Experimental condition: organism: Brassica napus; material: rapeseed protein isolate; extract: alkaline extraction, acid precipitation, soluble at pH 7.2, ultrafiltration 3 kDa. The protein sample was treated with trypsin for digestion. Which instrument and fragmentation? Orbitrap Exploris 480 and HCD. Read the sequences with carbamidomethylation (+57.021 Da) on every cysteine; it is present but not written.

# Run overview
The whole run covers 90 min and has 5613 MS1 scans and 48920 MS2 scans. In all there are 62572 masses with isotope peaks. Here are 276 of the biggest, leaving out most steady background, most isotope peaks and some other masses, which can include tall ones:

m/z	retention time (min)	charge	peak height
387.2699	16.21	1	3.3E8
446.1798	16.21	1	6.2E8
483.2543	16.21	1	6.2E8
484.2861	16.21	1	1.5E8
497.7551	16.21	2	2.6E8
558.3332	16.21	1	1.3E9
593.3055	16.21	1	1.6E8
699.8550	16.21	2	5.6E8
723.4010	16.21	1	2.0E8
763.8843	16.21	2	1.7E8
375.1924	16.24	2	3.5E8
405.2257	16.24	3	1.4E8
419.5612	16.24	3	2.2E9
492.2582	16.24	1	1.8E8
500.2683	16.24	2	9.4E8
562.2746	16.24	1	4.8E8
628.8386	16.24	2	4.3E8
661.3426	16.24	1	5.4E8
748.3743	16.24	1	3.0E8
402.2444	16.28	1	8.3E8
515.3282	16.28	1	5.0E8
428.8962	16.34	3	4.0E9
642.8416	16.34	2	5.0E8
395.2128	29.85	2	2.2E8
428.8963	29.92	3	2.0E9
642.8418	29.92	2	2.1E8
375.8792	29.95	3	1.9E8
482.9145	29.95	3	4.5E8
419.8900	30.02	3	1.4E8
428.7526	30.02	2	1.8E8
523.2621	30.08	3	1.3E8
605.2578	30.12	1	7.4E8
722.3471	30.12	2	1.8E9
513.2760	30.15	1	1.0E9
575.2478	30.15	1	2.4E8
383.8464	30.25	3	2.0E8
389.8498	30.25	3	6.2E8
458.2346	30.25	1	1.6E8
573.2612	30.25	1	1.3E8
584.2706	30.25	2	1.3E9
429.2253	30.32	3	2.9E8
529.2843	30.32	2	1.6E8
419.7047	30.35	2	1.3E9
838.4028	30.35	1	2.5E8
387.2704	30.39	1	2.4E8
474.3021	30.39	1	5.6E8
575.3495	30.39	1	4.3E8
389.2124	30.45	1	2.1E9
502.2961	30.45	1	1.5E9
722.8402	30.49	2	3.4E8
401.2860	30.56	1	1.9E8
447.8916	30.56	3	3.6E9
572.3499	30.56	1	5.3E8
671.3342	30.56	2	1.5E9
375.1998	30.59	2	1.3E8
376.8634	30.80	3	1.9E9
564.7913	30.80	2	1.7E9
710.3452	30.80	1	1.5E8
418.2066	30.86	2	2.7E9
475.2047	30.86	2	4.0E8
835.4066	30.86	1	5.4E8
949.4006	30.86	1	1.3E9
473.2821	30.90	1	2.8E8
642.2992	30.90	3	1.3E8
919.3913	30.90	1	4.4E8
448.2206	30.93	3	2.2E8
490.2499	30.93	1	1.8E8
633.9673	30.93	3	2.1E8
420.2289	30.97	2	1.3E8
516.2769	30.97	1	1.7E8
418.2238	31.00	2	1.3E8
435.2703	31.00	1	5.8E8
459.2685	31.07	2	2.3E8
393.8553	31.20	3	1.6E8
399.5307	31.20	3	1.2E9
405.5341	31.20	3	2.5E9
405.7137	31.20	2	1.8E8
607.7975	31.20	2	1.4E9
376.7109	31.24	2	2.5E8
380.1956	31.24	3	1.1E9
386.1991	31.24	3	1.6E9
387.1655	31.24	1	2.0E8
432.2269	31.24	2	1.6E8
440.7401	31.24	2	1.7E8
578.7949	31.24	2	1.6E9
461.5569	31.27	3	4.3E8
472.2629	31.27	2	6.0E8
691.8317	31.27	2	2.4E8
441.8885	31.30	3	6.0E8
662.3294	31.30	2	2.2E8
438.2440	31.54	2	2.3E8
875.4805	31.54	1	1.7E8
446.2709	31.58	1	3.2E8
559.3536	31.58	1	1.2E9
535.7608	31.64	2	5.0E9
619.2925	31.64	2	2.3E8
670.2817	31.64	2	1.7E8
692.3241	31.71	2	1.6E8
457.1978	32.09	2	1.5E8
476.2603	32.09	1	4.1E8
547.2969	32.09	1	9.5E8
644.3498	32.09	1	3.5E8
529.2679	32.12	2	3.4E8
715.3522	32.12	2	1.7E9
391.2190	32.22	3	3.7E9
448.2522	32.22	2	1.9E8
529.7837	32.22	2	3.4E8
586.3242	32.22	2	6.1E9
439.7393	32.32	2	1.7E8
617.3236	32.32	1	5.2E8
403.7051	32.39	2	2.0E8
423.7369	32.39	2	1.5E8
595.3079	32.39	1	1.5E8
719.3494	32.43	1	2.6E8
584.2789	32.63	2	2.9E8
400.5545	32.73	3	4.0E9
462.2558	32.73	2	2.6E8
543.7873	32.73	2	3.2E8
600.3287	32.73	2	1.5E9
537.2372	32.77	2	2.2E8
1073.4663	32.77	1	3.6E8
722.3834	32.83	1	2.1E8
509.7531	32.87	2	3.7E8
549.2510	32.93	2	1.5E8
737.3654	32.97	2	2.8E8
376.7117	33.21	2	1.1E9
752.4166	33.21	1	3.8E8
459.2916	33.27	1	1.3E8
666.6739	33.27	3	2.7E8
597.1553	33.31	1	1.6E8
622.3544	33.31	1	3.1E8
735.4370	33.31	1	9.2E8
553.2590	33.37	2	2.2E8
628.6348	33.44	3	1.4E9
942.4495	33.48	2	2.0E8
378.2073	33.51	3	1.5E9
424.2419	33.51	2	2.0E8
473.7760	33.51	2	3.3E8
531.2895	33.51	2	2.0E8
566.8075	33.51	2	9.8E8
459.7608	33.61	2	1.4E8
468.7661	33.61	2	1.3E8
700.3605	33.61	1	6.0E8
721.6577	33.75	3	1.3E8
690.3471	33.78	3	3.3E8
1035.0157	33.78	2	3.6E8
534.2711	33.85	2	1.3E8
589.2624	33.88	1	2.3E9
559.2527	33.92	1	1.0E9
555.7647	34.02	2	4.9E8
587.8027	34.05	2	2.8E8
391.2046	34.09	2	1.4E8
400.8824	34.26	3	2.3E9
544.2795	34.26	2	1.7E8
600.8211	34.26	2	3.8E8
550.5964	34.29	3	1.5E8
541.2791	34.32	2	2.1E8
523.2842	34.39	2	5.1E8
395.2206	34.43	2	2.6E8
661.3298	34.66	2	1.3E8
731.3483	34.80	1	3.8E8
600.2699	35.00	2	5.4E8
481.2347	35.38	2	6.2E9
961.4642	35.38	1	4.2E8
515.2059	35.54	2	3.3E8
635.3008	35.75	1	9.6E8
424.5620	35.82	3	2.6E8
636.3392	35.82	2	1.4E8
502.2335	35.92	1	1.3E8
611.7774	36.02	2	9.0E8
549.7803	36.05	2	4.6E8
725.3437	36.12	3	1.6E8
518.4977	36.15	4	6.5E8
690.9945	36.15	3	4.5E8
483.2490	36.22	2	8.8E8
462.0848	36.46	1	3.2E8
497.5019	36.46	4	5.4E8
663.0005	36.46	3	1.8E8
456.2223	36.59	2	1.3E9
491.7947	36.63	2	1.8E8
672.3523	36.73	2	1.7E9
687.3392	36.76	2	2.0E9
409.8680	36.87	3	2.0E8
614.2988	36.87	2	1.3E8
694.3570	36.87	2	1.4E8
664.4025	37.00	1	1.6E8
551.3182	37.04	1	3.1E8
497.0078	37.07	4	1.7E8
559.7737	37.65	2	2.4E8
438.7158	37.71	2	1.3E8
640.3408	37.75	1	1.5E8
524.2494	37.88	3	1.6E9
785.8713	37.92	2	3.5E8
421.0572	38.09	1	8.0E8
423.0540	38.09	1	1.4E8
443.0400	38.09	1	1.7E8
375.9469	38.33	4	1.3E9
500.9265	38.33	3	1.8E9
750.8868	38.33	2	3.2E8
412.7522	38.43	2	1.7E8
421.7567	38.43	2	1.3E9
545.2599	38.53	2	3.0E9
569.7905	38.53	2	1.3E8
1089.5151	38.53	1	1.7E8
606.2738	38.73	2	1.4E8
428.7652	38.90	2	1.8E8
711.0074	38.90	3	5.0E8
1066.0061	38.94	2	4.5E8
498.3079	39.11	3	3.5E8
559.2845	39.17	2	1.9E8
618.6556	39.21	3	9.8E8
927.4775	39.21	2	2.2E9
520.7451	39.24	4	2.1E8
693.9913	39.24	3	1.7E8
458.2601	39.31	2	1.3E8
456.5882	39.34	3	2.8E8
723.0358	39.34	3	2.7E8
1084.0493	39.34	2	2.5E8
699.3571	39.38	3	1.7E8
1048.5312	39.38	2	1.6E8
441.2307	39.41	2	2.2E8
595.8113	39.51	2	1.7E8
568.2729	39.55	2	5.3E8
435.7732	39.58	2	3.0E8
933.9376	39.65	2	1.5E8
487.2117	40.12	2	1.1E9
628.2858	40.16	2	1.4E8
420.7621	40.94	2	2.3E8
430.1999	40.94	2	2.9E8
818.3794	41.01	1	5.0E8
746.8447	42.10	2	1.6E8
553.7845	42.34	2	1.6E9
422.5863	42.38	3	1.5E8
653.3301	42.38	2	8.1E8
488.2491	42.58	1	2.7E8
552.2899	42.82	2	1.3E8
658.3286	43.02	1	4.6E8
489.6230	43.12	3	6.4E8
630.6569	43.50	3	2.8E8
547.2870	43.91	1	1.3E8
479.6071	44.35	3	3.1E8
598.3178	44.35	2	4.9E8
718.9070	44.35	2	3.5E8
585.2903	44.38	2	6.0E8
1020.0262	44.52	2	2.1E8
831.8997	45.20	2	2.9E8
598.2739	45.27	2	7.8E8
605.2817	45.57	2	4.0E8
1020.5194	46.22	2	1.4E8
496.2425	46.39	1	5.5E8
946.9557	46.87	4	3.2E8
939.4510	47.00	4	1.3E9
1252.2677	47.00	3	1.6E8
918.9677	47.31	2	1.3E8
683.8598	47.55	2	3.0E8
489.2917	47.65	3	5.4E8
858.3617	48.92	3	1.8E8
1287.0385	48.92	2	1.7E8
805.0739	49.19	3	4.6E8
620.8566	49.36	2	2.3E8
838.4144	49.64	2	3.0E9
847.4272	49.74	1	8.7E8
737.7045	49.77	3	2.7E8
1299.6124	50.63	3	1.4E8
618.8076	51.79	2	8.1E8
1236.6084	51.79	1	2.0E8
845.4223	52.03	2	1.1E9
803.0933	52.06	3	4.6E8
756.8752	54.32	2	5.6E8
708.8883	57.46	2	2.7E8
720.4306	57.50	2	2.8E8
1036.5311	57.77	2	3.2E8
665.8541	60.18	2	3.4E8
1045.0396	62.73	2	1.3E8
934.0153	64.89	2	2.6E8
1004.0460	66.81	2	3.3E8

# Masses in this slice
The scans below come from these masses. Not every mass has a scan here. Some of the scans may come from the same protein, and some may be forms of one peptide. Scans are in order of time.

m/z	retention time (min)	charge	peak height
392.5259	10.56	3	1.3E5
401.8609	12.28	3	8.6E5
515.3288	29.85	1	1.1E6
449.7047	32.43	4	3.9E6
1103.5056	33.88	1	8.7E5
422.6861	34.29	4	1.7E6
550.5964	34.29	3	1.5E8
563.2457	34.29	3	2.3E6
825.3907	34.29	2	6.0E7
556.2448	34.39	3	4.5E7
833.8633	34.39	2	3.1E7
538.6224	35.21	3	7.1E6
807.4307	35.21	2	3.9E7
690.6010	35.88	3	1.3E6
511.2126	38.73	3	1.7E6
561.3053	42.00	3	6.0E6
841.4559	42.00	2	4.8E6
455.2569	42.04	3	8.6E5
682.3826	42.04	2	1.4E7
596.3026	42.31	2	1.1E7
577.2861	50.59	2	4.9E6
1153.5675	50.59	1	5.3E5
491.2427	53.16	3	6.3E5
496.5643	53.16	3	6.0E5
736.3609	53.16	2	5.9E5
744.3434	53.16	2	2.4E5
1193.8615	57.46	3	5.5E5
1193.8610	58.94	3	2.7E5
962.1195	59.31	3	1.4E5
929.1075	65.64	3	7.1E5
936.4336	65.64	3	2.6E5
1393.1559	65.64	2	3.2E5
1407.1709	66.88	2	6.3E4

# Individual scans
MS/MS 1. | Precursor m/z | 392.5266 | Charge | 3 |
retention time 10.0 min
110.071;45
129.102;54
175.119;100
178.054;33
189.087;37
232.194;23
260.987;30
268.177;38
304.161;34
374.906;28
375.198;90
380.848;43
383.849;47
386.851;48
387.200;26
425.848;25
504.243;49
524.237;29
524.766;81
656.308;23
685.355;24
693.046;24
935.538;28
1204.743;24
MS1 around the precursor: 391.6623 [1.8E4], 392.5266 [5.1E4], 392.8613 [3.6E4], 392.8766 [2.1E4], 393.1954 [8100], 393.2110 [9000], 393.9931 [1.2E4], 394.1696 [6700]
Possible peptides:
- KREEEEAER | strong
Interpreted peaks:
- 175.119: y1
- 268.177: b2-NH3
- 304.161: y2
- 375.198: y3
- 386.851: precursor-NH3+++
- 504.243: y4
- 524.237: y8++

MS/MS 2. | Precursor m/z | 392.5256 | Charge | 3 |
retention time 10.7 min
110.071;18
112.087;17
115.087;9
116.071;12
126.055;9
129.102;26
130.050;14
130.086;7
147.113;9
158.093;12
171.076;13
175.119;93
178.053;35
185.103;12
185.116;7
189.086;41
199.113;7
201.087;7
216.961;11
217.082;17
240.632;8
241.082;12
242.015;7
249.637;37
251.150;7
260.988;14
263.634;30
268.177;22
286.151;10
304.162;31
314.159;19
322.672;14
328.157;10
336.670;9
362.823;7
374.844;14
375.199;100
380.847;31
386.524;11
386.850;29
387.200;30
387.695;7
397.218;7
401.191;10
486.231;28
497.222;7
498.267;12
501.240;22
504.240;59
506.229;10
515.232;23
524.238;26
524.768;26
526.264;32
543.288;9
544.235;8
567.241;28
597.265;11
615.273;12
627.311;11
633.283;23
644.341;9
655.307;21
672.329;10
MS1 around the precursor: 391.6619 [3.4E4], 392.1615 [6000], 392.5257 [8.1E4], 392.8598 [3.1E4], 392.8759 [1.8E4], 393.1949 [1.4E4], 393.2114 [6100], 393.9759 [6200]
Same precursor as scan 1. Recurring here: that scan's y1, y2, y3, y4 and y8++.
Possible peptides:
- KREEEEAER | very strong
Interpreted peaks:
- 112.087: imm R-NH3
- 158.093: y1-NH3
- 175.119: y1
- 199.113: b3-NH3++
- 201.087: int EA
- 263.634: b4-NH3++
- 268.177: b2-NH3
- 286.151: y2-H2O
- 304.162: y2
- 328.157: b5-NH3++
- 336.670: b5++
- 375.199: y3
- 386.524: precursor-H2O+++
- 386.850: precursor-NH3+++
- 397.218: b3-NH3
- 401.191: b6++
- 486.231: y4-H2O
- 504.240: y4
- 515.232: y8-H2O++
- 524.238: y8++
- 526.264: b4-NH3
- 543.288: b4
- 544.235: int REEE
- 615.273: y5-H2O
- 633.283: y5
- 644.341: a5
- 655.307: b5-NH3
- 672.329: b5

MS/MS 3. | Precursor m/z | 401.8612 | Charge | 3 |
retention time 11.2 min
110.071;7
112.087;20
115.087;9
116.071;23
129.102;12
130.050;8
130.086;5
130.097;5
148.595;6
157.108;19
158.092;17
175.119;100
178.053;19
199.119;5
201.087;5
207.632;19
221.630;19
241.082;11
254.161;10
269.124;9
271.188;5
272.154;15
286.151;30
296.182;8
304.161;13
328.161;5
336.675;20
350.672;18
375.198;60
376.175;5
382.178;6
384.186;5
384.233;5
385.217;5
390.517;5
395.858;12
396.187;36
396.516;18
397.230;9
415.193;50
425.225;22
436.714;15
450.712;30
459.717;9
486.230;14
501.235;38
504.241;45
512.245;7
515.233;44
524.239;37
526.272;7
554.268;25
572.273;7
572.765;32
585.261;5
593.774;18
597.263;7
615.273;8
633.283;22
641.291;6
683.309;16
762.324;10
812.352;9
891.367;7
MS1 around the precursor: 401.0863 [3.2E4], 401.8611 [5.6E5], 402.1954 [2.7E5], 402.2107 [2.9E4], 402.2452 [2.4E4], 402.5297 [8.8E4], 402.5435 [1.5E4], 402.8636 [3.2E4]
Possible peptides:
- RREEEEAER | very strong
Interpreted peaks:
- 112.087: imm R-NH3
- 148.595: b2-NH3++
- 157.108: b2++
- 158.092: y1-NH3
- 175.119: y1
- 201.087: int EA
- 221.630: b3++
- 286.151: b4++
- 296.182: b2-NH3
- 304.161: y2
- 350.672: b5++
- 375.198: y3
- 395.858: precursor-H2O+++
- 396.187: precursor-NH3+++
- 415.193: b6++
- 425.225: b3-NH3
- 450.712: b7++
- 486.230: y4-H2O
- 504.241: y4
- 515.233: b8++
- 524.239: y8++
- 554.268: b4-NH3
- 615.273: y5-H2O
- 633.283: y5
- 683.309: b5-NH3
- 762.324: y6
- 812.352: b6-NH3
- 891.367: y7

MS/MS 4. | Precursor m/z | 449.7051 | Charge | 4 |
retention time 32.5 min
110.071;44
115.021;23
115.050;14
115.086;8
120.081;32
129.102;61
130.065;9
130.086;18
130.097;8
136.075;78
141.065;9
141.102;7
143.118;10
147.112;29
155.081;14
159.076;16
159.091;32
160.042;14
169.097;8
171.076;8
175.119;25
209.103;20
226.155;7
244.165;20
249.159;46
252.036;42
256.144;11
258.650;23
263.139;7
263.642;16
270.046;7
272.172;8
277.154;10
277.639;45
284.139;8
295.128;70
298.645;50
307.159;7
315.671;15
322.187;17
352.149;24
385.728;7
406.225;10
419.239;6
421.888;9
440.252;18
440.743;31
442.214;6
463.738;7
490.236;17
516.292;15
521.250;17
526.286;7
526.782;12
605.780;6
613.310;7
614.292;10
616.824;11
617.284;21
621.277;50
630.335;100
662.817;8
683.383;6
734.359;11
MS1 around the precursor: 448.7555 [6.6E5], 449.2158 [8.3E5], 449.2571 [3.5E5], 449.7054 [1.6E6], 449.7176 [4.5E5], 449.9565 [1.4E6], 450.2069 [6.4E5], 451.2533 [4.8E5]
Possible peptides:
- GGN(+0.98)AGNPWDDGAHDGVKK | weak
- GGNAGN(+0.98)PWDDGAHDGVKK | weak
Interpreted peaks, assuming the first:
- 110.071: imm H
- 115.050: b2
- 129.102: y1-H2O
- 130.086: y1-NH3
- 147.112: y1
- 159.091: imm W
- 406.225: y8++
- 442.214: y12+++
- 463.738: y9++
- 521.250: y10++
- 605.780: y11-NH3++
- 614.292: y11++
- 662.817: y12++
- 683.383: y6

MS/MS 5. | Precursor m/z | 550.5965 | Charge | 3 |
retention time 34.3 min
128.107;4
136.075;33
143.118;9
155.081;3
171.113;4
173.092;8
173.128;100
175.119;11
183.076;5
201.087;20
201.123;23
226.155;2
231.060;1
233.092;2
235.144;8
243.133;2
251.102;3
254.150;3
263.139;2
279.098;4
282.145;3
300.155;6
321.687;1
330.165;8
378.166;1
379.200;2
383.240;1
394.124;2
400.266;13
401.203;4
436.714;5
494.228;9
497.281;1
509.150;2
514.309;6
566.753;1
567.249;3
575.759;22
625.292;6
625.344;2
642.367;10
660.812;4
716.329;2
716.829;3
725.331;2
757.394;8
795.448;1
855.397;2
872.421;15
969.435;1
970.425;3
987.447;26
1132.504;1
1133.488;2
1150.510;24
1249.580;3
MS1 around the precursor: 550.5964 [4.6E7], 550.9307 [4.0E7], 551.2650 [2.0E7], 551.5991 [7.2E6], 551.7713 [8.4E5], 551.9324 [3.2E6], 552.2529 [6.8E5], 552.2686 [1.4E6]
Possible peptides:
- SIEAVYDDDQNPKR | very strong
Interpreted peaks:
- 136.075: imm Y
- 143.118: int AV-CO
- 171.113: int AV
- 173.092: int EA-CO
- 173.128: a2
- 175.119: y1
- 183.076: int EA-H2O
- 201.087: int EA
- 201.123: b2
- 226.155: int PK
- 231.060: int DD
- 235.144: int VY-CO
- 243.133: int IE
- 251.102: int YD-CO
- 263.139: int VY
- 279.098: int YD
- 282.145: int EAV-H2O
- 300.155: int EAV
- 321.687: y5++
- 330.165: b3
- 378.166: int VYD
- 379.200: y6++
- 383.240: y3-NH3
- 394.124: int YDD
- 400.266: y3
- 401.203: b4
- 436.714: y7++
- 494.228: y8++
- 497.281: y4-NH3
- 509.150: int YDDD
- 514.309: y4
- 566.753: y9-H2O++
- 567.249: y9-NH3++
- 575.759: y9++
- 625.292: y10++
- 625.344: y5-NH3
- 642.367: y5
- 660.812: y11++
- 716.329: y12-H2O++
- 716.829: y12-H2O++ 13C
- 725.331: y12++
- 757.394: y6
- 855.397: y7-NH3
- 872.421: y7
- 969.435: y8-H2O
- 970.425: y8-NH3
- 987.447: y8
- 1132.504: y9-H2O
- 1133.488: y9-NH3
- 1150.510: y9
- 1249.580: y10

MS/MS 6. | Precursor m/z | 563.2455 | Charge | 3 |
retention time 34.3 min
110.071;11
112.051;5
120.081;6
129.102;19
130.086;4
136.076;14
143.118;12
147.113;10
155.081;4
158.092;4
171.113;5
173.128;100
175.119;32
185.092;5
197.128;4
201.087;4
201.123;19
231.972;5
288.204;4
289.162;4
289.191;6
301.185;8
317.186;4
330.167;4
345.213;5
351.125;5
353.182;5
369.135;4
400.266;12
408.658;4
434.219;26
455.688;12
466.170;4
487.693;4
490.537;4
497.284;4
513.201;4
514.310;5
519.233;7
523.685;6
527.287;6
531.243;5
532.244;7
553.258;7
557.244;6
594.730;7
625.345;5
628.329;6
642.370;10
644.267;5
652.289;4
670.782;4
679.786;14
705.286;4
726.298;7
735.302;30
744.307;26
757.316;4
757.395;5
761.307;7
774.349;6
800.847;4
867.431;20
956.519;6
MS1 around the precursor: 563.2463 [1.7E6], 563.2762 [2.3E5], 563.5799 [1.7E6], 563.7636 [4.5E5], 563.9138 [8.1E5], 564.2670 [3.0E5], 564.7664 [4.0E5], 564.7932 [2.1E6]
Against scan 5, the neutral mass is about 37.95 Da heavier. Shared peaks include that scan's b2, b3, y1, y3, y4, y5 and y6. Moved by the same mass, divided by the ion's charge: scan 5's y8++ to 513.201, y9++ to 594.730, y10++ to 644.267, y11++ to 679.786, y12++ to 744.307.
Possible peptides:
- SIEAVYDDDQNPKR + a calcium ion in place of two protons (+37.947 Da) (site open) | strong
Interpreted peaks:
- 136.076: imm Y
- 143.118: int AV-CO
- 158.092: y1-NH3
- 171.113: int AV
- 173.128: a2
- 175.119: y1
- 201.087: int EA
- 201.123: b2
- 330.167: b3
- 400.266: y3
- 497.284: y4-NH3
- 513.201: y8++
- 514.310: y4
- 557.244: precursor-H2O+++
- 594.730: y9++
- 625.345: y5-NH3
- 642.370: y5
- 644.267: y10++
- 670.782: y11-H2O++
- 679.786: y11++
- 735.302: y12-H2O++
- 744.307: y12++
- 757.316: b13++
- 757.395: y6
- 800.847: y13++

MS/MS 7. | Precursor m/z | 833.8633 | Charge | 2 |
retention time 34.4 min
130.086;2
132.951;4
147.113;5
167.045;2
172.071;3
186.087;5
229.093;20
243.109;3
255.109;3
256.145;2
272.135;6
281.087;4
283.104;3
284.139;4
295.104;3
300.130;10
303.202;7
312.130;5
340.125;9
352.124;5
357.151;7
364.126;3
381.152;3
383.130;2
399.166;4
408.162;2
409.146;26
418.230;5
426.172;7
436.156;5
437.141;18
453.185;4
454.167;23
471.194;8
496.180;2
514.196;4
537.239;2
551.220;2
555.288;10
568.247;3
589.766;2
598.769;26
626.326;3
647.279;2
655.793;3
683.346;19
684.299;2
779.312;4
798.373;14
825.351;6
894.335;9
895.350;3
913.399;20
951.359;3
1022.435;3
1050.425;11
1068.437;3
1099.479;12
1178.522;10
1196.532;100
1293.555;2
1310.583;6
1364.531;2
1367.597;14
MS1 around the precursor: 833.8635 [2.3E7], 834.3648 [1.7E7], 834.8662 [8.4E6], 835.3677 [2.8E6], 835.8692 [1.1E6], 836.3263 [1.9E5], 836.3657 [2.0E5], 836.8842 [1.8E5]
Possible peptides:
- GGNAGNPWDDGAHDGVK | very strong
Interpreted peaks:
- 130.086: y1-NH3
- 147.113: y1
- 172.071: int GN
- 186.087: int NA
- 229.093: b3
- 243.109: int GNA
- 256.145: int PW-CO
- 272.135: a4
- 283.104: b4-NH3
- 284.139: int PW
- 300.130: b4
- 303.202: y3
- 340.125: b5-NH3
- 357.151: b5
- 381.152: int DGAH
- 399.166: int PWD
- 418.230: y4
- 453.185: b6-H2O
- 454.167: b6-NH3
- 471.194: b6
- 514.196: int PWDD
- 551.220: b7-NH3
- 555.288: y5
- 568.247: b7
- 589.766: y11-H2O++
- 598.769: y11++
- 626.326: y6
- 647.279: y12-NH3++
- 655.793: y12++
- 683.346: y7
- 684.299: y13++
- 798.373: y8
- 825.351: precursor-NH3++
- 913.399: y9
- 1099.479: y10
- 1178.522: y11-H2O
- 1196.532: y11
- 1293.555: y12-NH3
- 1310.583: y12
- 1364.531: b14
- 1367.597: y13

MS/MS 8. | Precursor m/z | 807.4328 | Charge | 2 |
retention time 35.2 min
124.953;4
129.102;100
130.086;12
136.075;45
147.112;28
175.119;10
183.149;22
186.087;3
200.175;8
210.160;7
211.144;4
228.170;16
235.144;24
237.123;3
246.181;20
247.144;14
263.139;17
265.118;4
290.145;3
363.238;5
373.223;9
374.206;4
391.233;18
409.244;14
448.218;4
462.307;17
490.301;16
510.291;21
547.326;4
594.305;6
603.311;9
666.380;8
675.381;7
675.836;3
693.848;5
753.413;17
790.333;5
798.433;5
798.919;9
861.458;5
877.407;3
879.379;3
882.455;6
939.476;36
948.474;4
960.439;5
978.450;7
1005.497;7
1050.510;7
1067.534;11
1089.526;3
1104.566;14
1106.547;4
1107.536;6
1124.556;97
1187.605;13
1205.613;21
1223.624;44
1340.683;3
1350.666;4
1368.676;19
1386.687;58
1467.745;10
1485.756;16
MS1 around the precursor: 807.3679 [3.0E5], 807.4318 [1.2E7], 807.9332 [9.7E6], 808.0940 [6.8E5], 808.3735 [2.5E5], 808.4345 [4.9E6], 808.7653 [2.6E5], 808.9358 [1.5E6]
Possible peptides:
- KVYVGQGESGVTYVK | very strong
Interpreted peaks:
- 129.102: y1-H2O
- 130.086: y1-NH3
- 136.075: imm Y
- 147.112: y1
- 186.087: int GQ
- 200.175: a2
- 210.160: b2-H2O
- 211.144: b2-NH3
- 228.170: b2
- 235.144: int VY-CO
- 237.123: int TY-CO
- 246.181: y2
- 263.139: int VY
- 265.118: int TY
- 363.238: a3
- 373.223: b3-H2O
- 374.206: b3-NH3
- 391.233: b3
- 409.244: y3
- 448.218: int YVGQ
- 462.307: a4
- 490.301: b4
- 510.291: y4
- 547.326: b5
- 594.305: b12-H2O++
- 603.311: b12++
- 666.380: y6
- 675.381: b6
- 675.836: b13-H2O++
- 693.848: y13++
- 753.413: y7
- 798.919: precursor-NH3++
- 882.455: y8
- 939.476: y9
- 948.474: b9
- 1005.497: b10
- 1050.510: y10-NH3
- 1067.534: y10
- 1104.566: b11
- 1106.547: y11-H2O
- 1107.536: y11-NH3
- 1124.556: y11
- 1187.605: b12-H2O
- 1205.613: b12
- 1223.624: y12
- 1340.683: a13
- 1350.666: b13-H2O
- 1368.676: b13
- 1386.687: y13
- 1467.745: b14
- 1485.756: y14

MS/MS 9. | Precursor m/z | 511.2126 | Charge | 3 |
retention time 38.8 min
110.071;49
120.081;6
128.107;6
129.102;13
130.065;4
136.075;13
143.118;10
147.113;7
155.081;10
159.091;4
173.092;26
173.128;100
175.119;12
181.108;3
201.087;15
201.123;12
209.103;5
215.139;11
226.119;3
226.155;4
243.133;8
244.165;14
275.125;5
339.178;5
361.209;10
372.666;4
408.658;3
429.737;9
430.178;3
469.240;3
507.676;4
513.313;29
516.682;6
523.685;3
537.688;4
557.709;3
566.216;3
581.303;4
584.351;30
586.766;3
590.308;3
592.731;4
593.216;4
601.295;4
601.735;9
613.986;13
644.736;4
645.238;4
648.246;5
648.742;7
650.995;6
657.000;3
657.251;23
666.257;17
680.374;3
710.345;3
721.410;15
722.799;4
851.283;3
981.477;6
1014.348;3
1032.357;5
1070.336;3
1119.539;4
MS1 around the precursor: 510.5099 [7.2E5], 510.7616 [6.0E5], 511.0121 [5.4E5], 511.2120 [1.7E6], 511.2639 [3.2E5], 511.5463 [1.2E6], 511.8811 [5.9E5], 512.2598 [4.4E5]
Compared with scan 6, this peptide measures about 156.10 Da lighter. Shared peaks include scan 6's b2. Shifted by that mass, divided by the ion's charge: scan 6's y3 to 244.165 (y2 here), y6 to 601.295 (y5 here), y9++ to 516.682 (y8++ here), y10++ to 566.216 (y9++ here), y11++ to 601.735 (y10++ here).
Possible peptides:
- SIEAVYDDDQNPK with a calcium ion in place of two protons (+37.947 Da); the site is not settled | strong
Interpreted peaks:
- 129.102: y1-H2O
- 136.075: imm Y
- 147.113: y1
- 173.128: a2
- 201.123: b2
- 226.155: y2-H2O
- 244.165: y2
- 469.240: y4-NH3
- 507.676: y8-H2O++
- 516.682: y8++
- 557.709: y9-NH3++
- 566.216: y9++
- 592.731: y10-H2O++
- 593.216: y10-NH3++
- 601.295: y5
- 601.735: y10++
- 657.251: y11-H2O++
- 666.257: y11++
- 722.799: y12++
- 851.283: y7-H2O
- 1014.348: y8-H2O
- 1032.357: y8

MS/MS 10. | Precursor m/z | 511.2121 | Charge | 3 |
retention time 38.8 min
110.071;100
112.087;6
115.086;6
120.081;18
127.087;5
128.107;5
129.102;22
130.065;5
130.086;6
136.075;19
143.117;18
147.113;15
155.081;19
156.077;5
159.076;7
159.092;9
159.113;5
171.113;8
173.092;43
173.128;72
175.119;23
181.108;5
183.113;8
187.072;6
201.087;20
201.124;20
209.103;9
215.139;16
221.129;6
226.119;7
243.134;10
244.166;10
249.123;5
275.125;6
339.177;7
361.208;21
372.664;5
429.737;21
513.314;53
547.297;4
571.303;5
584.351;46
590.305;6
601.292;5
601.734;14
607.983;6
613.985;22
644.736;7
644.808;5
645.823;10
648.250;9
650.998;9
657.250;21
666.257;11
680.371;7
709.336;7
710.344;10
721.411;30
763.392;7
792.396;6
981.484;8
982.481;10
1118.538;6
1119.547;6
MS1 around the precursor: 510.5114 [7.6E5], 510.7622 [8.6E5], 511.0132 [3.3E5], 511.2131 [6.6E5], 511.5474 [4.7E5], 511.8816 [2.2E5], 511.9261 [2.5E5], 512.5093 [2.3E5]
Possible peptides:
- SIEAVYDDDQNPK + a calcium ion in place of two protons (+37.947 Da) (site open) | weak
Interpreted peaks:
- 129.102: y1-H2O
- 130.086: y1-NH3
- 136.075: imm Y
- 147.113: y1
- 173.128: a2
- 183.113: b2-H2O
- 201.124: b2
- 244.166: y2
- 601.292: y5
- 601.734: y10++
- 657.250: y11-H2O++
- 666.257: y11++

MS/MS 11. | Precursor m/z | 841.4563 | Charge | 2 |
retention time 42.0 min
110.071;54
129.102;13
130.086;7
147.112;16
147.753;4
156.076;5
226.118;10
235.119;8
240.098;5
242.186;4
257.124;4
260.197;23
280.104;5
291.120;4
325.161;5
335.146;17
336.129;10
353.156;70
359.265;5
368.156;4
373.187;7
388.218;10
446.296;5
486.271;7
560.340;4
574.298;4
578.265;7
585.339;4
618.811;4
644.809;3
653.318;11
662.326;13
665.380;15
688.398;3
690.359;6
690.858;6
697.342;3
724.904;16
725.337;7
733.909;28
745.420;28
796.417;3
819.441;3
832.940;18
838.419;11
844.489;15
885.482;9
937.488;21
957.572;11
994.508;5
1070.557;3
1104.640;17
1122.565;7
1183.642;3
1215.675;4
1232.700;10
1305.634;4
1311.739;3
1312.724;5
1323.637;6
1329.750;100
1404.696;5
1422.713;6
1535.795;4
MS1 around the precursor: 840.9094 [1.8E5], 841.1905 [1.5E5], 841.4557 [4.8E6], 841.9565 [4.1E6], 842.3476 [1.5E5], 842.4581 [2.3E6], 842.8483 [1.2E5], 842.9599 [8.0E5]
Possible peptides:
- TNHPQFLVGQNSVLK | very strong
Interpreted peaks:
- 110.071: imm H
- 129.102: y1-H2O
- 130.086: y1-NH3
- 147.112: y1
- 226.118: int PQ
- 235.119: int HP
- 242.186: y2-H2O
- 260.197: y2
- 325.161: a3
- 335.146: b3-H2O
- 336.129: b3-NH3
- 353.156: b3
- 359.265: y3
- 373.187: int PQF
- 446.296: y4
- 486.271: int PQFL
- 560.340: y5
- 578.265: b5
- 585.339: int PQFLV
- 618.811: b11++
- 653.318: b12-H2O++
- 662.326: b12++
- 665.380: y12++
- 688.398: y6
- 697.342: a6
- 724.904: y13-H2O++
- 725.337: b6
- 733.909: y13++
- 745.420: y7
- 832.940: precursor-NH3++
- 838.419: b7
- 844.489: y8
- 937.488: b8
- 957.572: y9
- 994.508: b9
- 1104.640: y10
- 1122.565: b10
- 1215.675: y11-NH3
- 1232.700: y11
- 1305.634: b12-H2O
- 1311.739: y12-H2O
- 1312.724: y12-NH3
- 1323.637: b12
- 1329.750: y12
- 1404.696: b13-H2O
- 1422.713: b13
- 1535.795: b14

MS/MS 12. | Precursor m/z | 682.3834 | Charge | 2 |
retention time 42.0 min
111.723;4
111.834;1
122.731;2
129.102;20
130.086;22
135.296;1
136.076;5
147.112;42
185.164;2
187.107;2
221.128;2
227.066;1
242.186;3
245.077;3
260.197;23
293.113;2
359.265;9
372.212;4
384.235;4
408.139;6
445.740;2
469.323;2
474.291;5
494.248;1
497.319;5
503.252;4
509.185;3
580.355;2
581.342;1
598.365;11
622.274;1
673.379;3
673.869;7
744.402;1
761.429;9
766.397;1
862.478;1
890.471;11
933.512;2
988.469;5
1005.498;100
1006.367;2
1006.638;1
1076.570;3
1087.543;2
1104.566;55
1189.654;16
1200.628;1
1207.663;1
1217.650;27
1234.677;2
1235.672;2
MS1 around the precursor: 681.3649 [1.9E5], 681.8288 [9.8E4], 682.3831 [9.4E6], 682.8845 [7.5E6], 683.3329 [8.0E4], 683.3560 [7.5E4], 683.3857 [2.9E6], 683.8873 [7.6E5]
Possible peptides:
- RVQLTYEDVIK | very strong
Interpreted peaks:
- 129.102: y1-H2O
- 130.086: y1-NH3
- 136.076: imm Y
- 147.112: y1
- 227.066: int ED-H2O
- 242.186: y2-H2O
- 245.077: int ED
- 260.197: y2
- 293.113: int YE
- 359.265: y3
- 372.212: b6-H2O++
- 384.235: b3
- 408.139: int YED
- 445.740: b7++
- 469.323: a4
- 474.291: y4
- 494.248: b8-H2O++
- 497.319: b4
- 503.252: b8++
- 509.185: int TYED
- 580.355: b5-H2O
- 581.342: b5-NH3
- 598.365: b5
- 673.379: precursor-H2O++
- 673.869: precursor-NH3++
- 744.402: b6-NH3
- 761.429: b6
- 766.397: y6
- 862.478: a7
- 890.471: b7
- 988.469: b8-NH3
- 1005.498: b8
- 1076.570: a9
- 1087.543: b9-NH3
- 1104.566: b9
- 1189.654: y10-H2O
- 1200.628: b10-NH3
- 1207.663: y10
- 1217.650: b10

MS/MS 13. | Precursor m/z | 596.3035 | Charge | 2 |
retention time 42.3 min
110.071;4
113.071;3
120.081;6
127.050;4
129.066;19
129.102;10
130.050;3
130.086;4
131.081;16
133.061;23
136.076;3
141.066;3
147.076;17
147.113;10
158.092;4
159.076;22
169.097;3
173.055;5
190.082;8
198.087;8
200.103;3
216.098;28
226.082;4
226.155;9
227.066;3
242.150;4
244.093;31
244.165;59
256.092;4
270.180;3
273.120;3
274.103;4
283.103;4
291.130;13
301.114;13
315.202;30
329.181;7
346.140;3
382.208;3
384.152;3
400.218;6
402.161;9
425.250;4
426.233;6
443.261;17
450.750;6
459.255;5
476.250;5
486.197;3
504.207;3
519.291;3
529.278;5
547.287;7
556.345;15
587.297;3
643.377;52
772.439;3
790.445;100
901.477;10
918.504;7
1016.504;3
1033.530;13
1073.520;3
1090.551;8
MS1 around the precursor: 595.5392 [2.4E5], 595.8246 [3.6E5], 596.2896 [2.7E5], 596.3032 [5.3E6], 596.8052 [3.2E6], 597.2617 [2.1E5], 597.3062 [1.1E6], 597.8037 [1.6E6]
Possible peptides:
- TGN(+0.98)QFSIQAPK | very strong
Interpreted peaks:
- 120.081: imm F
- 129.102: y1-H2O
- 130.086: y1-NH3
- 131.081: a2
- 141.066: b2-H2O
- 147.113: y1
- 159.076: b2
- 169.097: int AP
- 173.055: int GN(+0.98)
- 200.103: int QA
- 216.098: int N(+0.98)Q-CO
- 226.155: y2-H2O
- 242.150: int IQ
- 244.093: int N(+0.98)Q
- 244.165: y2
- 256.092: b3-H2O
- 274.103: b3
- 301.114: int GN(+0.98)Q
- 315.202: y3
- 329.181: int SIQ
- 384.152: b4-H2O
- 400.218: int SIQA
- 402.161: b4
- 425.250: y4-H2O
- 426.233: y4-NH3
- 443.261: y4
- 450.750: y8-H2O++
- 476.250: int QFSI
- 556.345: y5
- 587.297: precursor-H2O++
- 643.377: y6
- 772.439: y7-H2O
- 790.445: y7
- 901.477: y8-NH3
- 918.504: y8
- 1016.504: y9-NH3
- 1033.530: y9
- 1073.520: y10-NH3
- 1090.551: y10

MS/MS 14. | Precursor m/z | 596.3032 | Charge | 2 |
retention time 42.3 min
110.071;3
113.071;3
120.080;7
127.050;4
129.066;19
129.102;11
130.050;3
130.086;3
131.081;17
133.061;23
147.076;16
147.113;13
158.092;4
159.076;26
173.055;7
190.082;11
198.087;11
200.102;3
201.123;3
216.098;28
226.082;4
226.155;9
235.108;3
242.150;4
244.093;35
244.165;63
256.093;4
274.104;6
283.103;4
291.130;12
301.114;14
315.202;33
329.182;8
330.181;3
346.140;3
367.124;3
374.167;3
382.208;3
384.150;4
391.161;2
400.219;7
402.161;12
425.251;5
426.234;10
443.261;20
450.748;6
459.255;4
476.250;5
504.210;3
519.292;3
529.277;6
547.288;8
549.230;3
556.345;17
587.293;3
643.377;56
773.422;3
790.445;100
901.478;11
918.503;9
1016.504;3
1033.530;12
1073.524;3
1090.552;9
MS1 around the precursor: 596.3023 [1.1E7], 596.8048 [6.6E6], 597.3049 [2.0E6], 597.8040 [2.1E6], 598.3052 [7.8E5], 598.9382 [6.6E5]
The same precursor as scan 13 and at about the same time. Recurring here: scan 13's y3, y4, y5, y6, y7, y8, y9 and y10.
Possible peptides:
- TGN(+0.98)QFSIQAPK | very strong
Interpreted peaks:
- 120.080: imm F
- 129.102: y1-H2O
- 130.086: y1-NH3
- 131.081: a2
- 147.113: y1
- 159.076: b2
- 173.055: int GN(+0.98)
- 200.102: int QA
- 201.123: int SI
- 216.098: int N(+0.98)Q-CO
- 226.155: y2-H2O
- 235.108: int FS
- 242.150: int IQ
- 244.093: int N(+0.98)Q
- 244.165: y2
- 256.093: b3-H2O
- 274.104: b3
- 301.114: int GN(+0.98)Q
- 315.202: y3
- 329.182: int SIQ
- 374.167: a4
- 384.150: b4-H2O
- 391.161: int N(+0.98)QF
- 400.219: int SIQA
- 402.161: b4
- 425.251: y4-H2O
- 426.234: y4-NH3
- 443.261: y4
- 450.748: y8-H2O++
- 476.250: int QFSI
- 549.230: b5
- 556.345: y5
- 587.293: precursor-H2O++
- 643.377: y6
- 773.422: y7-NH3
- 790.445: y7
- 901.478: y8-NH3
- 918.503: y8
- 1016.504: y9-NH3
- 1033.530: y9
- 1073.524: y10-NH3
- 1090.552: y10

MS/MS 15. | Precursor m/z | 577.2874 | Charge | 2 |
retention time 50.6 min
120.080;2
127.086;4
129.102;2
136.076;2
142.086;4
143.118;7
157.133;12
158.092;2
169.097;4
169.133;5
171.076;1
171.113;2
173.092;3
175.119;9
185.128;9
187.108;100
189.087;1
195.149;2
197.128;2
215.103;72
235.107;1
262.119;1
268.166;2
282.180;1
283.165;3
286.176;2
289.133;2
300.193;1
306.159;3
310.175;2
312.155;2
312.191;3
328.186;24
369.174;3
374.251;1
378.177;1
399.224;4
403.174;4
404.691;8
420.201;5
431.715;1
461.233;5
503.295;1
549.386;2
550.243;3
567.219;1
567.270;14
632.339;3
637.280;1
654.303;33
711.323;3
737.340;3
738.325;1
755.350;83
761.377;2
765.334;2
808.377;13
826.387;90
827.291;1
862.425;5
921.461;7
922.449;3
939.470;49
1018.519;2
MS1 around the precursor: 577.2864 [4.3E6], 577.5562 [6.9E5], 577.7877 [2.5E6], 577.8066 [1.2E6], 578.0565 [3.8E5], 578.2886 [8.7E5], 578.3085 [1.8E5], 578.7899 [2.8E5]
Possible peptides:
- DVLATSFNMR | very strong
Interpreted peaks:
- 120.080: imm F
- 157.133: int LA-CO
- 158.092: y1-NH3
- 171.076: int TS-H2O
- 173.092: int AT
- 175.119: y1
- 185.128: int LA
- 187.108: a2
- 189.087: int TS
- 215.103: b2
- 235.107: int SF
- 262.119: int FN
- 268.166: int LAT-H2O
- 286.176: int LAT
- 289.133: y2-NH3
- 300.193: a3
- 306.159: y2
- 310.175: b3-H2O
- 328.186: b3
- 369.174: y6-H2O++
- 378.177: y6++
- 399.224: b4
- 403.174: y3-NH3
- 404.691: y7-H2O++
- 420.201: y3
- 461.233: y8-H2O++
- 550.243: y4-NH3
- 567.270: y4
- 637.280: y5-NH3
- 654.303: y5
- 737.340: y6-H2O
- 738.325: y6-NH3
- 755.350: y6
- 808.377: y7-H2O
- 826.387: y7
- 921.461: y8-H2O
- 922.449: y8-NH3
- 939.470: y8

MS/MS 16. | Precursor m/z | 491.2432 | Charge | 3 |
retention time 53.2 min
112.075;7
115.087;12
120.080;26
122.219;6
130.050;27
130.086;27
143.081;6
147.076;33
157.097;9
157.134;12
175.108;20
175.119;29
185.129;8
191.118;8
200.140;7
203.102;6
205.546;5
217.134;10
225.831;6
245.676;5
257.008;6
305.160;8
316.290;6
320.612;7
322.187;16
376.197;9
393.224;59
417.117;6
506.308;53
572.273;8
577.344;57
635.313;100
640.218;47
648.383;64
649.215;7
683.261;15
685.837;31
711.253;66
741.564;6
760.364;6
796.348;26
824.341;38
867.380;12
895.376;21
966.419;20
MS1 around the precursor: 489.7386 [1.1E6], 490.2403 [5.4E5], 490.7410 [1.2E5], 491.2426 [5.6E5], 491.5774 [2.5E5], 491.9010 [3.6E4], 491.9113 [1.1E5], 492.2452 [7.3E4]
Possible peptides:
- TTGNEDAIAALAFR + a sodium ion in place of a proton (+21.982 Da) (site open) | strong
Interpreted peaks:
- 115.087: int AA-CO
- 120.080: imm F
- 143.081: int AA
- 157.134: int AI-CO
- 175.108: a2
- 175.119: y1
- 185.129: int AI
- 203.102: b2
- 305.160: y2-NH3
- 322.187: y2
- 376.197: y3-NH3
- 393.224: y3
- 506.308: y4
- 577.344: y5
- 635.313: y12++
- 640.218: b6
- 648.383: y6
- 683.261: a7
- 685.837: y13++
- 711.253: b7
- 796.348: a8
- 824.341: b8
- 867.380: a9
- 895.376: b9
- 966.419: b10

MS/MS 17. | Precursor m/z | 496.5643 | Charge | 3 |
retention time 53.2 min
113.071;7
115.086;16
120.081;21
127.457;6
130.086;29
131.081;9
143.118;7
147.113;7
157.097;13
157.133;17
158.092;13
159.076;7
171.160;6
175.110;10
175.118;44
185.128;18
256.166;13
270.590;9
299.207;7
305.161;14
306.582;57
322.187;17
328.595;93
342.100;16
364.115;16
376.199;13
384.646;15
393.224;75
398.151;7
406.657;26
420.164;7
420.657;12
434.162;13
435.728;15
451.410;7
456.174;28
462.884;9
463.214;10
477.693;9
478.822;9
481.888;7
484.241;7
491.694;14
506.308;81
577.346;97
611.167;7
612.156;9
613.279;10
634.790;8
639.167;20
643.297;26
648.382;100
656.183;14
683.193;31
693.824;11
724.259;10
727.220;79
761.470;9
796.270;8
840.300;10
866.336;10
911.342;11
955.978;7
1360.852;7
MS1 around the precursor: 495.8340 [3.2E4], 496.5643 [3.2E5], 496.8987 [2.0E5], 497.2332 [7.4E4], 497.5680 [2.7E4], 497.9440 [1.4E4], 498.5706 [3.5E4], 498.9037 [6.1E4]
Relative to scan 16, the neutral mass is about 15.96 Da heavier. Shared peaks include that scan's y1, y2, y3, y4, y5 and y6. Shifted by that mass, divided by the ion's charge: scan 16's b6 to 656.183, b7 to 727.220, b8 to 840.300, b9 to 911.342, y12++ to 643.297.
Possible peptides:
- TTGNEDAIAALAFR with a calcium ion in place of two protons (+37.947 Da); the site is not settled | strong
Interpreted peaks:
- 120.081: imm F
- 131.081: int TG-CO
- 157.133: int AI-CO
- 158.092: y1-NH3
- 159.076: int TG
- 175.110: a2
- 175.118: y1
- 185.128: int AI
- 256.166: int AIA
- 305.161: y2-NH3
- 322.187: y2
- 376.199: y3-NH3
- 393.224: y3
- 462.884: y13+++
- 463.214: y13+++ 13C
- 506.308: y4
- 577.346: y5
- 643.297: y12++
- 648.382: y6
- 656.183: b6
- 693.824: y13++
- 727.220: b7
- 761.470: y7
- 840.300: b8
- 911.342: b9

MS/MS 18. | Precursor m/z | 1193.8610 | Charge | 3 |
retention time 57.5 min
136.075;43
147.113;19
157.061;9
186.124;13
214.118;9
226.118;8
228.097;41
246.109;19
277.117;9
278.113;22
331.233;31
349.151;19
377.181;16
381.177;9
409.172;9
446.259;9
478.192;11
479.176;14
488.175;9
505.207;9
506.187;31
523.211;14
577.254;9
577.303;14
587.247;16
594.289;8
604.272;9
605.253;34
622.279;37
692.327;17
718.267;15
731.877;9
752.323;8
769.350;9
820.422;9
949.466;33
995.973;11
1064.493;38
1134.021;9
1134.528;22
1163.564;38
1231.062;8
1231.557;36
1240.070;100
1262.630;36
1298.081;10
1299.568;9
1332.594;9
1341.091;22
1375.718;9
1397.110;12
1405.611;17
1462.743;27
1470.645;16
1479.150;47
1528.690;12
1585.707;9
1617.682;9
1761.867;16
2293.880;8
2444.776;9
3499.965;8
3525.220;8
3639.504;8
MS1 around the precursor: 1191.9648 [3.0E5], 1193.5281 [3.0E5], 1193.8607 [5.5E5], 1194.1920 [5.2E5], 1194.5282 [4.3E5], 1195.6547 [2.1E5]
Possible peptides:
- SSAYNVFESDPDFENDNGQSIVVDEKDMDALK selected as M+1 | very strong
Interpreted peaks:
- 136.075: imm Y
- 147.113: y1
- 157.061: b2-H2O
- 186.124: int NV-CO
- 214.118: int NV
- 228.097: b3-H2O
- 246.109: b3
- 277.117: int FE
- 278.113: int YN
- 331.233: y3
- 349.151: int AYN
- 377.181: int YNV
- 381.177: a4
- 409.172: b4
- 446.259: y4
- 479.176: int FESD
- 505.207: b5-H2O
- 506.187: b5-NH3
- 523.211: b5
- 577.303: y5
- 594.289: a6
- 604.272: b6-H2O
- 605.253: b6-NH3
- 622.279: b6
- 692.327: y6
- 718.267: int PDFEND
- 731.877: y13++
- 752.323: b7-NH3
- 769.350: b7
- 820.422: y7
- 949.466: y8
- 995.973: y18++
- 1064.493: y9
- 1134.021: y20++
- 1134.528: y20++ 13C
- 1163.564: y10
- 1231.062: y22-H2O++
- 1231.557: y22-NH3++
- 1240.070: y22++
- 1262.630: y11
- 1332.594: y24-NH3++
- 1341.091: y24++
- 1375.718: y12
- 1397.110: y25-NH3++
- 1405.611: y25++
- 1462.743: y13
- 1470.645: y26-NH3++
- 1479.150: y26++
- 1528.690: y27++
- 1585.707: y28++
- 1761.867: y16

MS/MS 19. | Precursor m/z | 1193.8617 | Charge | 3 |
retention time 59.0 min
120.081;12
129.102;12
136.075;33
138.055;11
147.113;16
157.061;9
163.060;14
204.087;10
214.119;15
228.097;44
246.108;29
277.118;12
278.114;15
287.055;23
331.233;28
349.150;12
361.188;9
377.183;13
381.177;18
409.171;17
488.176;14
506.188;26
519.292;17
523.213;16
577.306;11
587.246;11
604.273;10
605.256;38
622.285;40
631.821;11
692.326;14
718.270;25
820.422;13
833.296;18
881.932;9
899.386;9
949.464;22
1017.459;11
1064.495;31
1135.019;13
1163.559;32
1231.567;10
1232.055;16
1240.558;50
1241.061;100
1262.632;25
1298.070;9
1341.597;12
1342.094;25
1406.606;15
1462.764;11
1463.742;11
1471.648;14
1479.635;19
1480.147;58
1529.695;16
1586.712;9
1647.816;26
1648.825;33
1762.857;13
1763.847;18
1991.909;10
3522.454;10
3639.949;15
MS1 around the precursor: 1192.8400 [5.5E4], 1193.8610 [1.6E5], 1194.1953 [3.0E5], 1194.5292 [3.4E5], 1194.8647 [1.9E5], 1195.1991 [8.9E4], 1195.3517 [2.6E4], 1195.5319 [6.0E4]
Possible peptides:
- SSAYNVFESDPDFENDN(+0.98)GQSIVVDEKDMDALK | strong
Interpreted peaks:
- 120.081: imm F
- 129.102: y1-H2O
- 136.075: imm Y
- 147.113: y1
- 157.061: b2-H2O
- 214.119: int NV
- 228.097: b3-H2O
- 246.108: b3
- 277.118: int FE
- 278.114: int YN
- 331.233: y3
- 349.150: int AYN
- 361.188: int NVF
- 377.183: int YNV
- 381.177: a4
- 409.171: b4
- 506.188: b5-NH3
- 523.213: b5
- 577.306: y5
- 604.273: b6-H2O
- 605.256: b6-NH3
- 622.285: b6
- 631.821: y11++
- 692.326: y6
- 718.270: int PDFEND
- 820.422: y7
- 881.932: y16++
- 949.464: y8
- 1064.495: y9
- 1163.559: y10
- 1231.567: y22-H2O++
- 1232.055: y22-NH3++
- 1240.558: y22++
- 1241.061: y22++ 13C
- 1262.632: y11
- 1298.070: y23++
- 1341.597: y24++
- 1342.094: y24++ 13C
- 1462.764: y13
- 1479.635: y26++
- 1480.147: y26++ 13C
- 1647.816: y15
- 1648.825: y15 13C
- 1762.857: y16
- 1763.847: y16 13C
- 1991.909: y18

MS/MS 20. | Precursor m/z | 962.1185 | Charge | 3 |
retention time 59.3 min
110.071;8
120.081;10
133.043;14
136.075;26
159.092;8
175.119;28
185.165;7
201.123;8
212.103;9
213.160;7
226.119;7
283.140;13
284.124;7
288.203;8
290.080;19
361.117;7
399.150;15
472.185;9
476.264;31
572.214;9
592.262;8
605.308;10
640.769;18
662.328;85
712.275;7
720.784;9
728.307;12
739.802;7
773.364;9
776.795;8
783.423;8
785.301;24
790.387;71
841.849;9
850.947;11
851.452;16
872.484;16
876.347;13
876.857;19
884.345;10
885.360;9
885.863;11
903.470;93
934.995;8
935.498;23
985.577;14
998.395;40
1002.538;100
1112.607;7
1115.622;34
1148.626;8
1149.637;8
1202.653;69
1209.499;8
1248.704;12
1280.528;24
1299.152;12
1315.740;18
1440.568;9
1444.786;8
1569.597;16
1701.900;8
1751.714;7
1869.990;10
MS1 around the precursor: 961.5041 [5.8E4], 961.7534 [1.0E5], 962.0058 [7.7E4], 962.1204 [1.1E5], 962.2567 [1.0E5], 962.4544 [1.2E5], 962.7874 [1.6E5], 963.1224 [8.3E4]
Possible peptides:
- GSMMGPHWNPNACEISIVLQGEGMIR | very strong
Interpreted peaks:
- 110.071: imm H
- 133.043: imm C(cam)
- 159.092: imm W
- 175.119: y1
- 185.165: int IV-CO
- 201.123: int IS
- 212.103: int NP
- 213.160: int IV
- 283.140: int PNA
- 288.203: y2
- 290.080: int CE
- 361.117: int ACE
- 476.264: y4
- 572.214: int PNACE
- 605.308: y5
- 640.769: b12++
- 662.328: y6
- 712.275: b13-NH3++
- 720.784: b13++
- 773.364: y7-NH3
- 776.795: b14-NH3++
- 785.301: b14++
- 790.387: y7
- 841.849: b15++
- 876.857: b16-NH3++
- 884.345: b8
- 885.360: b16++
- 885.863: b16++ 13C
- 903.470: y8
- 998.395: b9
- 1002.538: y9
- 1115.622: y10
- 1202.653: y11
- 1209.499: b11
- 1280.528: b12
- 1315.740: y12
- 1440.568: b13
- 1444.786: y13
- 1569.597: b14
- 1751.714: b16-H2O

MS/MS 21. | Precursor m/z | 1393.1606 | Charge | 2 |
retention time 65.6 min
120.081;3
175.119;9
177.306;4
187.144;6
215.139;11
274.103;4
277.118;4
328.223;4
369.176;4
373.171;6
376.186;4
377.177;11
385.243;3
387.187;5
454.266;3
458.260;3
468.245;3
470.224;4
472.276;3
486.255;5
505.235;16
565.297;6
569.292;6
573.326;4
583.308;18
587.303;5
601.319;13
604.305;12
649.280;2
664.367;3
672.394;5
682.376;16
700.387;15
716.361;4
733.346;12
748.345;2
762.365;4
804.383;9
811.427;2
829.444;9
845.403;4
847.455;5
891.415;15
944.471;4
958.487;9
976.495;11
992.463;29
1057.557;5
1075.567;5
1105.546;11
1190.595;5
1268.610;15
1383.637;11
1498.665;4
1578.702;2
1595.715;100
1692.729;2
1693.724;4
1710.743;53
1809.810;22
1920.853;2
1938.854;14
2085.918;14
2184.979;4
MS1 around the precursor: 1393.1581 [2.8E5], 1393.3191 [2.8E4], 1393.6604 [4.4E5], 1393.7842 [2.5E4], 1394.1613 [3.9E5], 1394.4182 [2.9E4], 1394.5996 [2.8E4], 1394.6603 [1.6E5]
Possible peptides:
- TLLGSEVFEVDPDDYITSAEVQSDR | very strong
Interpreted peaks:
- 120.081: imm F
- 175.119: y1
- 187.144: a2
- 215.139: b2
- 274.103: int GSE
- 277.118: int FE
- 328.223: b3
- 373.171: int GSEV
- 376.186: int EVF
- 377.177: y3
- 385.243: b4
- 387.187: int LGSE
- 454.266: b5-H2O
- 472.276: b5
- 505.235: y4
- 573.326: a6
- 583.308: b6-H2O
- 601.319: b6
- 604.305: y5
- 672.394: a7
- 682.376: b7-H2O
- 700.387: b7
- 733.346: y6
- 804.383: y7
- 829.444: b8-H2O
- 847.455: b8
- 891.415: y8
- 958.487: b9-H2O
- 976.495: b9
- 992.463: y9
- 1057.557: b10-H2O
- 1075.567: b10
- 1105.546: y10
- 1190.595: b11
- 1268.610: y11
- 1383.637: y12
- 1498.665: y13
- 1578.702: y14-NH3
- 1595.715: y14
- 1692.729: y15-H2O
- 1693.724: y15-NH3
- 1710.743: y15
- 1809.810: y16
- 1920.853: y17-H2O
- 1938.854: y17
- 2085.918: y18
- 2184.979: y19

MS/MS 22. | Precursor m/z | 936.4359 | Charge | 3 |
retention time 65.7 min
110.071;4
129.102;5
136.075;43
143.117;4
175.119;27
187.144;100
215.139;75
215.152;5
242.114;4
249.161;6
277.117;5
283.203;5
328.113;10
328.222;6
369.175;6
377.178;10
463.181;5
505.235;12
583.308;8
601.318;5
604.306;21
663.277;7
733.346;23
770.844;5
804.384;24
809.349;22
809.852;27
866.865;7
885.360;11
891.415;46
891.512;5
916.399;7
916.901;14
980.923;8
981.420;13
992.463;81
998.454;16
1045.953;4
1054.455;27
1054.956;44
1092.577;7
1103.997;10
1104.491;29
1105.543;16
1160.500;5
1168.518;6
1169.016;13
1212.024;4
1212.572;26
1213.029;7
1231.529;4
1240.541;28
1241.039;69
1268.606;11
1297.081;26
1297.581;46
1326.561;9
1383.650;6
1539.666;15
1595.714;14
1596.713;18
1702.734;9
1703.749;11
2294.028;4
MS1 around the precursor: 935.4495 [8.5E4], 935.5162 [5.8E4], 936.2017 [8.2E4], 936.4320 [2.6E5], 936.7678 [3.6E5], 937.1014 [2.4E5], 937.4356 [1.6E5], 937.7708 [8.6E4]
Against scan 21, this peptide measures about 21.98 Da heavier. The peaks in common include that scan's y5, y6, y7, y8, y9, y10, y11 and y14. Moved by the same mass: that scan's b11 to 1212.572.
Possible peptides:
- TLLGSEVFEVDPDDYITSAEVQSDR with a sodium ion in place of a proton (+21.982 Da) (unlocalised) | strong
Interpreted peaks:
- 136.075: imm Y
- 175.119: y1
- 187.144: a2
- 215.139: b2
- 277.117: int FE
- 328.113: int PDD
- 328.222: b3
- 377.178: y3
- 463.181: int EVD(+21.98)P
- 505.235: y4
- 583.308: b6-H2O
- 601.318: b6
- 604.306: y5
- 733.346: y6
- 804.384: y7
- 866.865: y15++
- 891.415: y8
- 916.399: y16++
- 916.901: y16++ 13C
- 980.923: y17++
- 981.420: y17++ 13C
- 992.463: y9
- 1054.455: y18++
- 1054.956: y18++ 13C
- 1103.997: y19++
- 1105.543: y10
- 1168.518: y20++
- 1169.016: y20++ 13C
- 1212.024: y21++
- 1212.572: b11
- 1231.529: y22-H2O++
- 1240.541: y22++
- 1241.039: y22++ 13C
- 1268.606: y11
- 1297.081: y23++
- 1297.581: y23++ 13C
- 1539.666: b14
- 1595.714: y14
- 1596.713: y14 13C
- 1702.734: b15
- 1703.749: b15 13C

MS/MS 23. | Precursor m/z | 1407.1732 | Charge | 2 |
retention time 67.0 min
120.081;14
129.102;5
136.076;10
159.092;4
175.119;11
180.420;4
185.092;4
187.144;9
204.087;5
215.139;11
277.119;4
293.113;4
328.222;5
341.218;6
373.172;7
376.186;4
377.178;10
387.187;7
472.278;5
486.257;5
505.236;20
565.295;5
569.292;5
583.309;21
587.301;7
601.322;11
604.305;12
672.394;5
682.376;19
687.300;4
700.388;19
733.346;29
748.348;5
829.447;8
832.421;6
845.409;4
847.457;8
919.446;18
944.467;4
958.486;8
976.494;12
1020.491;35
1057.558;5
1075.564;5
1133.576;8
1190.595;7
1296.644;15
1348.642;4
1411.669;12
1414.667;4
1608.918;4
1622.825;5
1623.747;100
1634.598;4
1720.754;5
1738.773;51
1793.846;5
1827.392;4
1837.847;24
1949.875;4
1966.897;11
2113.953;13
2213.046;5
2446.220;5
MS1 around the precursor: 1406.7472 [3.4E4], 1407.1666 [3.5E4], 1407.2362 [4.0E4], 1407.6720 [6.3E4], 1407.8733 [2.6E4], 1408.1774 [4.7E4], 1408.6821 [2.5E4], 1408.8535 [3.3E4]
Possible peptides:
- TLLGSEVFEVDPDDYITSVEVQSDR | very strong
Interpreted peaks:
- 120.081: imm F
- 136.076: imm Y
- 175.119: y1
- 187.144: a2
- 215.139: b2
- 277.119: int FE
- 328.222: b3
- 373.172: int GSEV
- 376.186: int EVF
- 377.178: y3
- 387.187: int LGSE
- 472.278: b5
- 505.236: y4
- 583.309: b6-H2O
- 601.322: b6
- 604.305: y5
- 672.394: a7
- 682.376: b7-H2O
- 700.388: b7
- 733.346: y6
- 829.447: b8-H2O
- 832.421: y7
- 847.457: b8
- 919.446: y8
- 958.486: b9-H2O
- 976.494: b9
- 1020.491: y9
- 1057.558: b10-H2O
- 1075.564: b10
- 1133.576: y10
- 1190.595: b11
- 1296.644: y11
- 1411.669: y12
- 1623.747: y14
- 1720.754: y15-H2O
- 1738.773: y15
- 1793.846: b16
- 1837.847: y16
- 1949.875: y17-NH3
- 1966.897: y17
- 2113.953: y18

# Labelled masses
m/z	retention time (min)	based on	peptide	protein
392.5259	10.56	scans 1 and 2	KREEEEAER	hypothetical protein (A0A816SIF7)
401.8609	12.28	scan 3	RREEEEAER	hypothetical protein (A0A816SIF7)
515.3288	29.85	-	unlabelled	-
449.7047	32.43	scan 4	GGN(+0.98)AGNPWDDGAHDGVKK (uncertain)	a variant or close relative of Jacalin-type lectin domain-containing protein (A0ABQ8ENJ6)
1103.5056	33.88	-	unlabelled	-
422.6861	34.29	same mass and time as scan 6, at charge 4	SIEAVYDDDQNPKR with a calcium ion in place of two protons (+37.947 Da) (unlocalised)	a variant or close relative of Jacalin-type lectin domain-containing protein (A0ABQ8ENJ6)
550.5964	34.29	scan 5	SIEAVYDDDQNPKR	a variant or close relative of Jacalin-type lectin domain-containing protein (A0ABQ8ENJ6)
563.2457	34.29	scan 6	SIEAVYDDDQNPKR plus a calcium ion in place of two protons (+37.947 Da), site not determined	a variant or close relative of Jacalin-type lectin domain-containing protein (A0ABQ8ENJ6)
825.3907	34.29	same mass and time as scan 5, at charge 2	SIEAVYDDDQNPKR	a variant or close relative of Jacalin-type lectin domain-containing protein (A0ABQ8ENJ6)
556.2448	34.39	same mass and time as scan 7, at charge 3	GGNAGNPWDDGAHDGVK	a variant or close relative of Jacalin-type lectin domain-containing protein (A0ABQ8ENJ6)
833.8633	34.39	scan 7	GGNAGNPWDDGAHDGVK	a variant or close relative of Jacalin-type lectin domain-containing protein (A0ABQ8ENJ6)
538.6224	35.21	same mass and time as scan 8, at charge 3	KVYVGQGESGVTYVK	a variant or close relative of Jacalin-type lectin domain-containing protein (A0ABQ8ENJ6)
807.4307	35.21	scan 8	KVYVGQGESGVTYVK	a variant or close relative of Jacalin-type lectin domain-containing protein (A0ABQ8ENJ6)
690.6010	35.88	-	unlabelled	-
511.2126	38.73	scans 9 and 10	SIEAVYDDDQNPK plus a calcium ion in place of two protons (+37.947 Da), site not determined	a variant or close relative of Jacalin-type lectin domain-containing protein (A0ABQ8ENJ6)
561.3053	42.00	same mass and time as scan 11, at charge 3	TNHPQFLVGQNSVLK	hypothetical protein (A0A816SIF7)
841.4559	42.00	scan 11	TNHPQFLVGQNSVLK	hypothetical protein (A0A816SIF7)
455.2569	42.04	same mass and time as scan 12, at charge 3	RVQLTYEDVIK	a variant or close relative of Jacalin-type lectin domain-containing protein (A0ABQ8ENJ6)
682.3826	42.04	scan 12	RVQLTYEDVIK	a variant or close relative of Jacalin-type lectin domain-containing protein (A0ABQ8ENJ6)
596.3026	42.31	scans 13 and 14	TGN(+0.98)QFSIQAPK	a variant or close relative of Jacalin-type lectin domain-containing protein (A0ABQ8ENJ6)
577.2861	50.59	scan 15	DVLATSFNMR	hypothetical protein (A0A816SIF7)
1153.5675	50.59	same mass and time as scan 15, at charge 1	DVLATSFNMR	hypothetical protein (A0A816SIF7)
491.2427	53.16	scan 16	TTGNEDAIAALAFR with a sodium ion in place of a proton (+21.982 Da) (unlocalised)	a variant or close relative of Jacalin-type lectin domain-containing protein (A0ABQ8ENJ6)
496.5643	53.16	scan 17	TTGNEDAIAALAFR with a calcium ion in place of two protons (+37.947 Da); the site is not settled	a variant or close relative of Jacalin-type lectin domain-containing protein (A0ABQ8ENJ6)
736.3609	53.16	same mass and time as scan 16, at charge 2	TTGNEDAIAALAFR with a sodium ion in place of a proton (+21.982 Da); the site is not settled	a variant or close relative of Jacalin-type lectin domain-containing protein (A0ABQ8ENJ6)
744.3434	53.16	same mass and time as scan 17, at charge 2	TTGNEDAIAALAFR plus a calcium ion in place of two protons (+37.947 Da), site not determined	a variant or close relative of Jacalin-type lectin domain-containing protein (A0ABQ8ENJ6)
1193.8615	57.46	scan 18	SSAYNVFESDPDFENDNGQSIVVDEKDMDALK selected as M+1	hypothetical protein (A0A816SIF7)
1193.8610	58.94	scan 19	SSAYNVFESDPDFENDN(+0.98)GQSIVVDEKDMDALK	hypothetical protein (A0A816SIF7)
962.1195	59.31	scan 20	GSMMGPHWNPNACEISIVLQGEGMIR	hypothetical protein (A0A816SIF7)
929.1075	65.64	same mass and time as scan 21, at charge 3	TLLGSEVFEVDPDDYITSAEVQSDR	a variant or close relative of Jacalin-type lectin domain-containing protein (A0ABQ8ENJ6)
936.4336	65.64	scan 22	TLLGSEVFEVDPDDYITSAEVQSDR, carrying a sodium ion in place of a proton (+21.982 Da) at an undetermined site	a variant or close relative of Jacalin-type lectin domain-containing protein (A0ABQ8ENJ6)
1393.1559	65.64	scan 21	TLLGSEVFEVDPDDYITSAEVQSDR	a variant or close relative of Jacalin-type lectin domain-containing protein (A0ABQ8ENJ6)
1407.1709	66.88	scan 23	TLLGSEVFEVDPDDYITSVEVQSDR	a variant or close relative of Jacalin-type lectin domain-containing protein (A0ABQ8ENJ6)

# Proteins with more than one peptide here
- Scans 1, 2, 3, 11, 15, 18, 19 and 20: 6 peptides of hypothetical protein (DARMORV10_A06P33160.1, A0A816SIF7). These scans cover residues 246-277, 291-316, 369-383, 388-397, 461-469 and 570-578 of its 703 residues.
- Scans 4, 5, 6, 7, 8, 9, 12, 13, 14, 16, 17, 21, 22 and 23: 10 peptides of Jacalin-type lectin domain-containing protein (HID58_002894, A0ABQ8ENJ6) or of its close relatives. Scan 10 may belong here too.